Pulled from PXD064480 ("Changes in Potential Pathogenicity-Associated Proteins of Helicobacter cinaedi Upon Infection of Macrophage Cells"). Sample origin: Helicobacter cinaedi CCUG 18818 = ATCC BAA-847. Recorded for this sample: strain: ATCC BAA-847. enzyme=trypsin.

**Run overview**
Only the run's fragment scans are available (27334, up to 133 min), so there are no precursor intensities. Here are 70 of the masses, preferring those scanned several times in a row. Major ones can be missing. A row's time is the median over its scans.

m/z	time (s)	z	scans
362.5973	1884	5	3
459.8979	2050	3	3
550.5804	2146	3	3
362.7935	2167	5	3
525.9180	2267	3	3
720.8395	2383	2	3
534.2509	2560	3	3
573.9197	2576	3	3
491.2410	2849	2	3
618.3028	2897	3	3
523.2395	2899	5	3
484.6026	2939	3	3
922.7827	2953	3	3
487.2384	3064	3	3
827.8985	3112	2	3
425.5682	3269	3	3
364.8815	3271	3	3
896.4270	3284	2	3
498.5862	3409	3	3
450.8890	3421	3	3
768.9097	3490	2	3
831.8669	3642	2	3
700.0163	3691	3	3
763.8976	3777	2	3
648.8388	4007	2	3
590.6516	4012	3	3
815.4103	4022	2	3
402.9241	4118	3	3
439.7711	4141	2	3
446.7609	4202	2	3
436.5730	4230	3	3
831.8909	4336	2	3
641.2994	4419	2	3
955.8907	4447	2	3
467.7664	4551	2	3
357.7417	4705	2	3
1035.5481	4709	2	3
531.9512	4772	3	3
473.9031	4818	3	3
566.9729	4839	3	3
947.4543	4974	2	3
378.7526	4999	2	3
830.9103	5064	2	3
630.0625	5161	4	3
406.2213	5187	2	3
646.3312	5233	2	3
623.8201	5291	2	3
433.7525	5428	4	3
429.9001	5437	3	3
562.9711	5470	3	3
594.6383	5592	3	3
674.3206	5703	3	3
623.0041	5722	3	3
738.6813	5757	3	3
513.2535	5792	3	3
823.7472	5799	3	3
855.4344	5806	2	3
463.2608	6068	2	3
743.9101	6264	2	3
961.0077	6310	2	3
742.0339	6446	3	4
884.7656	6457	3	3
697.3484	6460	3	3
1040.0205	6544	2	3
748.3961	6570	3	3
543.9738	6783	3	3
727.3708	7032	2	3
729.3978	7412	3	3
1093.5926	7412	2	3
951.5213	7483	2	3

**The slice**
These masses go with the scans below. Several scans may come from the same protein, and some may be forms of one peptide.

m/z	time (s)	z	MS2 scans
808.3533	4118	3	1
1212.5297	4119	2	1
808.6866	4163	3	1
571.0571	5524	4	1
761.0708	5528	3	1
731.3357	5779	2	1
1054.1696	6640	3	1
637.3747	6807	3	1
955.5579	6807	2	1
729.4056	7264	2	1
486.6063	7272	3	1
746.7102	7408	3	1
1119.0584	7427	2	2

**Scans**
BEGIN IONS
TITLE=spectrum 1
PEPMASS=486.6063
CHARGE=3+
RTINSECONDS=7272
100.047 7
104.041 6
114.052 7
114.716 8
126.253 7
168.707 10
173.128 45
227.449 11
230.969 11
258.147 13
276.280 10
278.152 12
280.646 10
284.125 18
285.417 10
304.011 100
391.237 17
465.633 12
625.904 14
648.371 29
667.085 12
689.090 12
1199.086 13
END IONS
Candidates: {"SINPADVISGILMK": "60%"}
Source protein: DUF4136 domain-containing protein (HCBAA847_2062, A0AAI8MPA6), if the peptide is right
Explained peaks:
173.128 → a_2
648.371 → y_6
284.125 → internal PAD
391.237 → y_3
258.147 → internal ISG
278.152 → y_2

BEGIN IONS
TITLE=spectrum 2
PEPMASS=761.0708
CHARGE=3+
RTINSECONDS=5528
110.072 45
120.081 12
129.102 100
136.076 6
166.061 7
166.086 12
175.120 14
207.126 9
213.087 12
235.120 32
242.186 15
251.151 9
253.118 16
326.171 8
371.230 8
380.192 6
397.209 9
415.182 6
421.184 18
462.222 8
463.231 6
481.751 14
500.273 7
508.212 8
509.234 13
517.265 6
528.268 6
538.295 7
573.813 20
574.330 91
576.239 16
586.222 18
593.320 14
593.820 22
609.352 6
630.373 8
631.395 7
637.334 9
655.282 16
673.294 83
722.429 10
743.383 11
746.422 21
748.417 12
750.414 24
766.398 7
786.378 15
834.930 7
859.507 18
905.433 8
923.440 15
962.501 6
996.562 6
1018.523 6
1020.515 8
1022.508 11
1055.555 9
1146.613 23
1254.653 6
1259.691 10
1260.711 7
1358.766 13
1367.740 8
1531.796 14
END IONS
Candidates: {"LKEEIHPDIAIVHIPHGESF": "99%"}
Source protein: NifU-like protein (HCBAA847_1062, A0AAI8MM85)
Explained peaks:
673.294 → y_6
110.072 → immonium H
235.120 → internal HP
750.414 → b_6
1146.613 → b_10
573.813 → b_10^2
421.184 → internal PHGE
253.118 → y_2
655.282 → y_6-18
576.239 → y_5
923.440 → y_8
786.378 → y_7
242.186 → b_2
1531.796 → y_14
481.751 → b_8^2
1358.766 → b_12
509.234 → internal EEIH
166.086 → y_1
213.087 → internal PD
120.081 → immonium F
748.417 → b_13^2
1022.508 → y_9
1259.691 → b_11
251.151 → internal IH
397.209 → internal PDIA
1020.515 → y_18^2
508.212 → internal PHGES
326.171 → internal PDI
462.222 → y_8^2
905.433 → y_8-18
371.230 → b_3
766.398 → y_14^2
538.295 → b_9^2
834.930 → y_15^2
500.273 → b_4
380.192 → internal EIH
962.501 → b_8
463.231 → internal IHPD

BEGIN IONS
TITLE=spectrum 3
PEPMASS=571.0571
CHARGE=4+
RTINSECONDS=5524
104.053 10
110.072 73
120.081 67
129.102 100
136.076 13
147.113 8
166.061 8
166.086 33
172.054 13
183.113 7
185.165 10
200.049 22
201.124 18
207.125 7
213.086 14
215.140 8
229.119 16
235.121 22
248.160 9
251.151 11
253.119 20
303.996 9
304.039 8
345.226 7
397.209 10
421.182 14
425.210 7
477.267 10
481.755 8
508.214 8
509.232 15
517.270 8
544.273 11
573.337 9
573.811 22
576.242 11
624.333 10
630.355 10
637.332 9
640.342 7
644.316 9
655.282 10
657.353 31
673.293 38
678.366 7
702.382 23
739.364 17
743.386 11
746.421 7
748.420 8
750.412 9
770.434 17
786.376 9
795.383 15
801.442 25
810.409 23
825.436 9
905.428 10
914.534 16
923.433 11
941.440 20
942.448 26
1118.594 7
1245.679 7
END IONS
The same neutral mass as scan 2, at another charge and at about the same time. The peaks in common include that scan's b_10^2, b_13^2, y_1, y_2, y_5, y_6, y_7 and y_8.
Candidates: {"LKEEIHPDIAIVHIPHGESF": "98%"}
Source protein: NifU-like protein (HCBAA847_1062, A0AAI8MM85)
Explained peaks:
110.072 → immonium H
120.081 → immonium F
673.293 → y_6
166.086 → y_1
573.811 → b_10^2
253.119 → y_2
509.232 → internal EEIH
421.182 → internal PHGE
576.242 → y_5
923.433 → y_8
397.209 → internal PDIA
905.428 → y_8-18
630.355 → b_11^2
655.282 → y_6-18
786.376 → y_7
750.412 → b_6
481.755 → b_8^2
748.420 → b_13^2
508.214 → internal PHGES

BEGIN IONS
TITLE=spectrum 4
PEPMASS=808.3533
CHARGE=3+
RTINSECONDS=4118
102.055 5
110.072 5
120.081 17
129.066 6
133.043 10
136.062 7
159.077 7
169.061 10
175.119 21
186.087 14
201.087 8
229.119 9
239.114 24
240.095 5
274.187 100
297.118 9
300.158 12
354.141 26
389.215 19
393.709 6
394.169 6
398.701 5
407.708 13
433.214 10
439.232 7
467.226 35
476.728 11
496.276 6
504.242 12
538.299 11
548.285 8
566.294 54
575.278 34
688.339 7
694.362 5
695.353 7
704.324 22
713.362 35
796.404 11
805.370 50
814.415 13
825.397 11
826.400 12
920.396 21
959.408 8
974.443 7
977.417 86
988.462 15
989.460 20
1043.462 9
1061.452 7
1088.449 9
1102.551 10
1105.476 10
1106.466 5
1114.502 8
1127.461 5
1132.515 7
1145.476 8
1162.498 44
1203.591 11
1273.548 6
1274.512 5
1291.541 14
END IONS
Candidates: {"THDLVFTC(+57.02)SAEGQGDTEADDVR": "99%"}
Source protein: DUF4136 domain-containing protein (HCBAA847_2062, A0AAI8MPA6)
Explained peaks:
274.187 → y_2
977.417 → y_9
566.294 → b_5
805.370 → y_7
1162.498 → y_11
467.226 → b_4
713.362 → b_6
575.278 → y_5
354.141 → b_3
239.114 → b_2
704.324 → y_6
920.396 → y_8
175.119 → y_1
389.215 → y_3
120.081 → immonium F
1291.541 → y_12
186.087 → internal GQ
814.415 → b_7
407.708 → b_7^2
504.242 → y_4
538.299 → a_5
796.404 → b_7-18
1105.476 → y_10
133.043 → immonium C(cam)
1088.449 → y_10-17
229.119 → internal DL
1043.462 → b_9-18
201.087 → internal AE
1114.502 → b_10-18
1145.476 → y_11-17
959.408 → y_9-18
548.285 → b_5-18
974.443 → b_8
159.077 → internal SA
695.353 → b_6-18
439.232 → a_4
1132.515 → b_10
1274.512 → y_12-17
398.701 → b_7-18^2
102.055 → immonium E
110.072 → immonium H

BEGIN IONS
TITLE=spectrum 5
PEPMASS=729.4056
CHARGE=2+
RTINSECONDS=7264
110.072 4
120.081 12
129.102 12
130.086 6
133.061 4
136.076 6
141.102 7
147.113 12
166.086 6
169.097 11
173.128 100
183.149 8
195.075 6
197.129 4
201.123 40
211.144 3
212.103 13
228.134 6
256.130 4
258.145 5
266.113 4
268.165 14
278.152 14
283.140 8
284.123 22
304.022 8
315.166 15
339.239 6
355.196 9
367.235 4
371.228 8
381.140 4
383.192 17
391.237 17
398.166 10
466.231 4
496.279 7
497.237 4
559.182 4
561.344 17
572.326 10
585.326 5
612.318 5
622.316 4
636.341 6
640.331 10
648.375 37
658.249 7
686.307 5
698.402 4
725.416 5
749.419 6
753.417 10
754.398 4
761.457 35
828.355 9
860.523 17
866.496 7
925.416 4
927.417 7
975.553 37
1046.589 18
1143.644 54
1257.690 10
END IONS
Candidates: {"SINPADVISGILMK": "99%"}
Source protein: DUF4136 domain-containing protein (HCBAA847_2062, A0AAI8MPA6)
Explained peaks:
173.128 → a_2
1143.644 → y_11
201.123 → b_2
975.553 → y_9
648.375 → y_6
761.457 → y_7
284.123 → internal PAD
1046.589 → y_10
561.344 → y_5
383.192 → internal PADV
391.237 → y_3
860.523 → y_8
315.166 → b_3
278.152 → y_2
212.103 → internal NP
129.102 → y_1-18
147.113 → y_1
169.097 → internal PA
572.326 → y_11^2
398.166 → internal NPAD
1257.690 → y_12
283.140 → internal NPA
371.228 → internal ISGI
496.279 → internal PADVI
141.102 → internal PA-28
228.134 → internal IN
130.086 → y_1-17
258.145 → internal ISG
466.231 → b_5-17

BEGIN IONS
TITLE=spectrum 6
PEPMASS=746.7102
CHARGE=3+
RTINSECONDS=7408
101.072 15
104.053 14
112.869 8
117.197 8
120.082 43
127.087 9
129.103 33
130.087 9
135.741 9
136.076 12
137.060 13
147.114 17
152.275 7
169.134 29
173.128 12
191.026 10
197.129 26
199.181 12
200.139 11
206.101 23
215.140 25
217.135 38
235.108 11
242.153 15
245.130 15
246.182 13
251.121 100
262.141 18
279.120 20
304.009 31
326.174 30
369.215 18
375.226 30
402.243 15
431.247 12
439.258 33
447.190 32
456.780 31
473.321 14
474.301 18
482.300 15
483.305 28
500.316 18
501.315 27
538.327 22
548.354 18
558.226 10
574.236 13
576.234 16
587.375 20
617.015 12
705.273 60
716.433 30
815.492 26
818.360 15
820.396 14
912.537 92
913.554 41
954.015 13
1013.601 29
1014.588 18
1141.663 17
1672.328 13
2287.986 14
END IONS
Candidates: {"MFPFSDEELQTPVELVIDK isolated at M+1": "99%"}
Source protein: NifU-like protein (HCBAA847_1062, A0AAI8MM85)
Explained peaks:
251.121 → a_2
912.537 → y_8
120.082 → immonium F
439.258 → internal PVEL
129.103 → y_1-18
447.190 → internal PFSD
456.780 → y_8^2
375.226 → y_3
716.433 → y_6
326.174 → internal PVE
1013.601 → y_9
815.492 → y_7
538.327 → internal PVELV
587.375 → y_5
279.120 → b_2
474.301 → y_4
262.141 → y_2
1141.663 → y_10
147.114 → y_1
576.234 → internal PFSDE
101.072 → immonium Q
104.053 → immonium M
130.087 → y_1-17

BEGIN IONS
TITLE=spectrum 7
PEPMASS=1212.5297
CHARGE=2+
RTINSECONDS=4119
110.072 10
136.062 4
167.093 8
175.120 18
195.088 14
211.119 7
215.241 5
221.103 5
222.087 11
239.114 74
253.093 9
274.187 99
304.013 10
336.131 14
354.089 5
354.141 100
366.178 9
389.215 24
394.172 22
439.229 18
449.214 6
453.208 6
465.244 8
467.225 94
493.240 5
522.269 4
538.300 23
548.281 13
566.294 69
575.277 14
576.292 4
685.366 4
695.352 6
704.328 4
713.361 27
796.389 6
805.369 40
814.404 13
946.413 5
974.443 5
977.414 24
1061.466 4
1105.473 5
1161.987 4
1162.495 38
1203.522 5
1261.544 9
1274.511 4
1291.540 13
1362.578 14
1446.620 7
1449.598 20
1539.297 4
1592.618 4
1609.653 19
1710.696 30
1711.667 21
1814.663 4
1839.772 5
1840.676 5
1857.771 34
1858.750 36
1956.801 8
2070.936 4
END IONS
Candidates: {"THDLVFTC(+57.02)SAEGQGDTEADDVR isolated at M+1": "99%"}
Source protein: DUF4136 domain-containing protein (HCBAA847_2062, A0AAI8MPA6)
Explained peaks:
354.141 → b_3
274.187 → y_2
467.225 → b_4
239.114 → b_2
566.294 → b_5
805.369 → y_7
1162.495 → y_11
1857.771 → y_17
1710.696 → y_16
713.361 → b_6
389.215 → y_3
977.414 → y_9
538.300 → a_5
1449.598 → y_14
1609.653 → y_15
175.120 → y_1
439.229 → a_4
336.131 → b_3-18
1362.578 → y_13
575.277 → y_5
814.404 → b_7
548.281 → b_5-18
1291.540 → y_12
110.072 → immonium H
253.093 → internal HD
1261.544 → b_11
366.178 → internal HDL
1956.801 → y_18
465.244 → internal HDLV
211.119 → a_2
1446.620 → b_13
796.389 → b_7-18
449.214 → b_4-18
695.352 → b_6-18
974.443 → b_8
1839.772 → y_17-18
221.103 → b_2-18
1203.522 → p-17^2
1105.473 → y_10
1061.466 → b_9
1274.511 → y_12-17
704.328 → y_6
685.366 → a_6
1592.618 → y_15-17

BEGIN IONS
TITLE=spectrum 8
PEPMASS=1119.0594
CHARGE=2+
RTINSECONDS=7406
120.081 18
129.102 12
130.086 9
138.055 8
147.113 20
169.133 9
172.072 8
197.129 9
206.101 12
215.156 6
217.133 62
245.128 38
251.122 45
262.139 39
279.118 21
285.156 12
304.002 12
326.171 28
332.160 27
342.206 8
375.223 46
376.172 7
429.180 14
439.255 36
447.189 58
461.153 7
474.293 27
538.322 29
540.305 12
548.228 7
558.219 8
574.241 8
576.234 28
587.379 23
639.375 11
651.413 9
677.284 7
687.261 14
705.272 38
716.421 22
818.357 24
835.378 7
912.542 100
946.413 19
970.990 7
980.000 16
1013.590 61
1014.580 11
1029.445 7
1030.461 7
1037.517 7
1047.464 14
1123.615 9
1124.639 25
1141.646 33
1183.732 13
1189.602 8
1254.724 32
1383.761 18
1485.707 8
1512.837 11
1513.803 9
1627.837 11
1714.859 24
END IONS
Candidates: {"MFPFSDEELQTPVELVIDK": "99%"}
Source protein: NifU-like protein (HCBAA847_1062, A0AAI8MM85)
Explained peaks:
912.542 → y_8
217.133 → internal FP-28
1013.590 → y_9
447.189 → internal PFSD
375.223 → y_3
251.122 → a_2
262.139 → y_2
705.272 → internal PFSDEE
245.128 → internal FP
439.255 → internal PVEL
1141.646 → y_10
1254.724 → y_11
538.322 → internal PVELV
576.234 → internal PFSDE
326.171 → internal PVE
474.293 → y_4
332.160 → internal PFS
1124.639 → y_10-17
1714.859 → y_15
587.379 → y_5
716.421 → y_6
279.118 → b_2
147.113 → y_1
1383.761 → y_12
120.081 → immonium F
980.000 → y_17^2
129.102 → y_1-18
1512.837 → y_13
1627.837 → y_14
197.129 → internal PV
169.133 → internal PV-28
1123.615 → y_10-18
130.086 → y_1-17
342.206 → internal VEL
376.172 → b_3
970.990 → y_17-18^2
461.153 → internal SDEE

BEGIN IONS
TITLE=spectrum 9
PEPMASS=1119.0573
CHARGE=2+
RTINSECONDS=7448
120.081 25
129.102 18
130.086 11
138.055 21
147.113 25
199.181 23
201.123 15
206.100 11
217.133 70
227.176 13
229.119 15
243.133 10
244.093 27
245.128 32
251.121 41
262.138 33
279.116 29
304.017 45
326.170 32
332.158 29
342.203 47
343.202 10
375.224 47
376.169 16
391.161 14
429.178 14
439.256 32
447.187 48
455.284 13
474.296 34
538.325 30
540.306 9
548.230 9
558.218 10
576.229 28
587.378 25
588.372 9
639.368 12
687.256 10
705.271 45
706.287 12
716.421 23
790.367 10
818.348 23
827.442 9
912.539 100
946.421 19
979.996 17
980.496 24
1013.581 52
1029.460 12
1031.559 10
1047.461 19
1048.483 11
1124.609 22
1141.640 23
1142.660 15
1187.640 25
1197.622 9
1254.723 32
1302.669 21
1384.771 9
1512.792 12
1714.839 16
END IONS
The same precursor as scan 8. The peaks in common include scan 8's y_4, y_5, y_6, y_8, y_9, y_10, y_11 and y_17^2.
Candidates: {"MFPFSDEELQTPVELVIDK": "99%"}
Source protein: NifU-like protein (HCBAA847_1062, A0AAI8MM85)
Explained peaks:
912.539 → y_8
1013.581 → y_9
447.187 → internal PFSD
342.203 → internal VEL
375.224 → y_3
705.271 → internal PFSDEE
251.121 → a_2
474.296 → y_4
262.138 → y_2
326.170 → internal PVE
1254.723 → y_11
439.256 → internal PVEL
538.325 → internal PVELV
332.158 → internal PFS
279.116 → b_2
576.229 → internal PFSDE
587.378 → y_5
120.081 → immonium F
147.113 → y_1
980.496 → y_17^2 M+1
716.421 → y_6
1141.640 → y_10
1124.609 → y_10-17
129.102 → y_1-18
979.996 → y_17^2
376.169 → b_3
455.284 → internal ELVI
1512.792 → y_13
130.086 → y_1-17

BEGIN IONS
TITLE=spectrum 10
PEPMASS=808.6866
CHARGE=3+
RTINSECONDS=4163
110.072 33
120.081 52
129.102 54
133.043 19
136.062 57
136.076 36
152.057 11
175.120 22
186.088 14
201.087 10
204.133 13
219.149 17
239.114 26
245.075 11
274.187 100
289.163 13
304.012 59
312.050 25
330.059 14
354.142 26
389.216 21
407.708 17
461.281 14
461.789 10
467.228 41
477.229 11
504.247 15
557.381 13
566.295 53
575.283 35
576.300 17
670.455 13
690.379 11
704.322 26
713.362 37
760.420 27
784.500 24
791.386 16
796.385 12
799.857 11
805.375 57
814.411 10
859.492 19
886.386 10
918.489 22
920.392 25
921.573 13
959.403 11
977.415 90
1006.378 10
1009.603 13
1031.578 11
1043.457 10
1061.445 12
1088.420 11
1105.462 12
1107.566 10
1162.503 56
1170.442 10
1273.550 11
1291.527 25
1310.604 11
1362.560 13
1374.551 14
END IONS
Candidates: {"THDLVFTC(+57.02)SAEGQGDTEADDVR isolated at M+1": "99%"}
Source protein: DUF4136 domain-containing protein (HCBAA847_2062, A0AAI8MPA6)
Explained peaks:
274.187 → y_2
977.415 → y_9
805.375 → y_7
1162.503 → y_11
566.295 → b_5
120.081 → immonium F
467.228 → b_4
713.362 → b_6
575.283 → y_5
110.072 → immonium H
354.142 → b_3
239.114 → b_2
704.322 → y_6
920.392 → y_8
1291.527 → y_12
175.120 → y_1
389.216 → y_3
133.043 → immonium C(cam)
407.708 → b_7^2
504.247 → y_4
186.088 → internal GQ
1362.560 → y_13
1105.462 → y_10
796.385 → b_7-18
1273.550 → y_12-18
959.403 → y_9-18
201.087 → internal AE
814.411 → b_7
1043.457 → b_9-18

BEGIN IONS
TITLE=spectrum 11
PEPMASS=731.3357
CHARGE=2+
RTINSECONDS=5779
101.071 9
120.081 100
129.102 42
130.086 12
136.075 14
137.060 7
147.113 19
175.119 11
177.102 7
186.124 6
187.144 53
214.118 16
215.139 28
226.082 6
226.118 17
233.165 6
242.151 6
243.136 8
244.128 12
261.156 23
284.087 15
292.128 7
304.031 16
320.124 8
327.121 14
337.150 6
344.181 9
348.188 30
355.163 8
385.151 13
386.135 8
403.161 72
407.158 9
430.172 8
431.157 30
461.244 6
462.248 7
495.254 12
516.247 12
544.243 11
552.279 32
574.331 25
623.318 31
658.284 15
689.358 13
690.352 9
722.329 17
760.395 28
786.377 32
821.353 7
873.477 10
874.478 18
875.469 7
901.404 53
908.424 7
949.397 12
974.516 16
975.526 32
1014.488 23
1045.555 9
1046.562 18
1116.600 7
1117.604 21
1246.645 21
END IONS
Candidates: unknown
Some peaks fit a peptide that may have been co-isolated: TLEAATIADLGSAAR/2 at m/z 730.39, with y_1 175.119, b_2 215.139, b_3 344.181, y_5 461.244, y_6 574.331, y_7 689.358, y_8 760.395, y_9 873.477, y_12 1116.600

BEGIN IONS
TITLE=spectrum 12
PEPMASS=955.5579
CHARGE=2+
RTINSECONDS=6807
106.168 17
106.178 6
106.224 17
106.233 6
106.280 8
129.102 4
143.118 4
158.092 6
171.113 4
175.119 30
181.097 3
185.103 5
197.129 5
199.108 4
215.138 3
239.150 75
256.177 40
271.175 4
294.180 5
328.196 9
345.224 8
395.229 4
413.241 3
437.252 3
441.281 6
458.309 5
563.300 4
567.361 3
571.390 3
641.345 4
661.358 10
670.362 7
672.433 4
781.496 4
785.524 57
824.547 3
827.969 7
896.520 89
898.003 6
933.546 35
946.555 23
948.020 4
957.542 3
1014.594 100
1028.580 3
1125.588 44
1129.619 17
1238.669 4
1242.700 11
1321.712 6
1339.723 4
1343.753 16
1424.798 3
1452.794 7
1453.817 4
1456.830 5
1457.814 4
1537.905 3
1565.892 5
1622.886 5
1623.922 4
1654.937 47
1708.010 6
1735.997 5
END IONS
Candidates: {"VRPTLTLDGGDITLLGIR": "99%"}
Source protein: NifU-like protein (HCBAA847_1062, A0AAI8MM85)
Explained peaks:
1014.594 → y_10
896.520 → b_8
239.150 → b_2-17
785.524 → y_7
1654.937 → y_16
1125.588 → b_11
256.177 → b_2
175.119 → y_1
946.555 → p-18^2
1129.619 → y_11
1343.753 → y_13
1242.700 → y_12
661.358 → b_13-18^2
328.196 → y_3-17
345.224 → y_3
670.362 → b_13^2
1452.794 → b_14
827.969 → y_16^2
1321.712 → b_13-18
441.281 → y_4-17
158.092 → y_1-17
197.129 → internal TL-18
1456.830 → y_14
1565.892 → b_15
1735.997 → b_17
458.309 → y_4
171.113 → internal LG
672.433 → y_6
781.496 → b_7
199.108 → internal PT
1339.723 → b_13
1238.669 → b_12
271.175 → y_2-17
641.345 → internal PTLTLD
143.118 → internal LG-28
563.300 → b_11^2
181.097 → internal PT-18
571.390 → y_5
413.241 → internal PTLT
215.138 → internal TL
437.252 → b_4-17
567.361 → b_5

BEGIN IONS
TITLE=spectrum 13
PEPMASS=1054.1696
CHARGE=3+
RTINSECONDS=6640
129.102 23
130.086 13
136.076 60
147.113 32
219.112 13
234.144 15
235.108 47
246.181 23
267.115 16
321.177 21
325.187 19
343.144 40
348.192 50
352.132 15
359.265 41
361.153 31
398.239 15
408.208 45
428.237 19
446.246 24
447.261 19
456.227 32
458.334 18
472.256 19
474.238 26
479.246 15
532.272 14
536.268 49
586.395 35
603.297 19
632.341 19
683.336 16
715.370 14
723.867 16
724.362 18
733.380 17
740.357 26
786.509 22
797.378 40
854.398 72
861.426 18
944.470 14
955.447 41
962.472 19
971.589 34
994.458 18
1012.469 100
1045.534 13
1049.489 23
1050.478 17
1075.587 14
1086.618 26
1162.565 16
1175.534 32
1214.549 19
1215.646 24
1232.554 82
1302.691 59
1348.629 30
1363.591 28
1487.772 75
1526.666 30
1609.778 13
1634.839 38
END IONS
Candidates: {"YAIVGQTQTLTSGSGAVYMGYGTGGGFGASSSK": "99%"}
Source protein: DUF4136 domain-containing protein (HCBAA847_2062, A0AAI8MPA6)
Explained peaks:
1012.469 → y_12
1232.554 → y_14
854.398 → y_10
136.076 → immonium Y
348.192 → b_3
536.268 → y_6
235.108 → b_2
408.208 → y_4
955.447 → y_11
797.378 → y_9
1634.839 → b_17
147.113 → y_1
1175.534 → y_13
1526.666 → y_16
1348.629 → y_29-18^2
1363.591 → y_15
740.357 → y_8
129.102 → y_1-18
321.177 → y_3
447.261 → b_4
632.341 → b_6
1214.549 → y_26^2
994.458 → y_12-18
683.336 → y_7
479.246 → y_5
352.132 → internal YMG
398.239 → internal IVGQ
234.144 → y_2
1075.587 → b_10
715.370 → b_7-18
130.086 → y_1-17
Probable co-eluting peptide: AGMTLFGQSEDGQTVQVIVK/2 at m/z 1054.54, with y_2 246.181, y_3 359.265, b_4 361.153, y_4 458.334, b_5 474.238, y_5 586.395, y_7 786.509, y_9 971.589, y_10 1086.618, y_12 1302.691, y_14 1487.772

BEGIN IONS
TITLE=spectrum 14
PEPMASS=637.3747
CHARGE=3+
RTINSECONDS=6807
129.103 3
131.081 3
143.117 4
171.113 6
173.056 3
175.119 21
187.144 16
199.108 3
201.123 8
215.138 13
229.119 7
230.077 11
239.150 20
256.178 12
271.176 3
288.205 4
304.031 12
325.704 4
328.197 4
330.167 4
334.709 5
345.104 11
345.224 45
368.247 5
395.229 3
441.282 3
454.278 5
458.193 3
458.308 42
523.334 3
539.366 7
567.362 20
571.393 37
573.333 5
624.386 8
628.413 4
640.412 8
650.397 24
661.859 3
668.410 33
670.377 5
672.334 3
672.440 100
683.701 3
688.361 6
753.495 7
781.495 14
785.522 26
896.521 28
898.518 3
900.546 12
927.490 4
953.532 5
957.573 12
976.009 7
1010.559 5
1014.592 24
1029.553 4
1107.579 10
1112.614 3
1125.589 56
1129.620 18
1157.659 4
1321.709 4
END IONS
Same neutral mass as scan 12, in a different charge state and at about the same time. Recurring here: that scan's y_1, y_3, y_4, y_5, y_6, y_7, y_10 and y_11.
Candidates: {"VRPTLTLDGGDITLLGIR": "99%"}
Source protein: NifU-like protein (HCBAA847_1062, A0AAI8MM85)
Explained peaks:
672.440 → y_6
1125.589 → b_11
345.224 → y_3
458.308 → y_4
571.393 → y_5
668.410 → b_6
896.521 → b_8
785.522 → y_7
650.397 → b_6-18
1014.592 → y_10
175.119 → y_1
567.362 → b_5
239.150 → b_2-17
1129.620 → y_11
187.144 → internal TL-28
781.495 → b_7
215.138 → internal TL
900.546 → y_8
957.573 → y_9
256.178 → b_2
345.104 → internal DGGD
230.077 → internal DGG
1107.579 → b_11-18
201.123 → internal LD-28
640.412 → a_6
753.495 → a_7
539.366 → a_5
229.119 → internal LD
171.113 → internal LG
454.278 → b_4
953.532 → b_9
334.709 → b_6^2
1010.559 → b_10
325.704 → b_6-18^2
330.167 → internal TLD
328.197 → y_3-17
143.117 → internal LG-28
1321.709 → b_13-18
288.205 → y_2
199.108 → internal PT
441.282 → y_4-17
271.176 → y_2-17
173.056 → internal DG
661.859 → b_13-17^2
Probable co-eluting peptide: SALQTPPSDFPHIKDIIDIDGLR/4 at m/z 637.84, with y_5 573.333, y_6 688.361, y_9 1029.553, y_10 1157.659

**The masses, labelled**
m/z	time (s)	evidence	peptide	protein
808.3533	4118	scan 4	THDLVFTC(+57.02)SAEGQGDTEADDVR	DUF4136 domain-containing protein (A0AAI8MPA6)
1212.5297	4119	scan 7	THDLVFTC(+57.02)SAEGQGDTEADDVR isolated at M+1	DUF4136 domain-containing protein (A0AAI8MPA6)
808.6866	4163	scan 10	THDLVFTC(+57.02)SAEGQGDTEADDVR isolated at M+1	DUF4136 domain-containing protein (A0AAI8MPA6)
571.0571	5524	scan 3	LKEEIHPDIAIVHIPHGESF	NifU-like protein (A0AAI8MM85)
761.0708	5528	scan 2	LKEEIHPDIAIVHIPHGESF	NifU-like protein (A0AAI8MM85)
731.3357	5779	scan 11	unassigned	-
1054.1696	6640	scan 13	YAIVGQTQTLTSGSGAVYMGYGTGGGFGASSSK	DUF4136 domain-containing protein (A0AAI8MPA6)
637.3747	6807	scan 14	VRPTLTLDGGDITLLGIR	NifU-like protein (A0AAI8MM85)
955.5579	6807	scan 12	VRPTLTLDGGDITLLGIR	NifU-like protein (A0AAI8MM85)
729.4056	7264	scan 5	SINPADVISGILMK	DUF4136 domain-containing protein (A0AAI8MPA6)
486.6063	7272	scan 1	SINPADVISGILMK (uncertain)	DUF4136 domain-containing protein (A0AAI8MPA6), if the peptide is right
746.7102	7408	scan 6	MFPFSDEELQTPVELVIDK isolated at M+1	NifU-like protein (A0AAI8MM85)
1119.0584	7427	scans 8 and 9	MFPFSDEELQTPVELVIDK	NifU-like protein (A0AAI8MM85)

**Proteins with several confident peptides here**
- Scans 2, 3, 6, 8, 9, 12 and 14: 3 peptides of NifU-like protein (HCBAA847_1062, A0AAI8MM85). These scans cover residues 1-37 and 67-86 of its 86 residues.
- Scans 4, 5, 7, 10 and 13: 3 peptides of DUF4136 domain-containing protein (HCBAA847_2062, A0AAI8MPA6). These scans cover residues 36-82 and 129-150 of its 160 residues. Scan 1 may belong here too.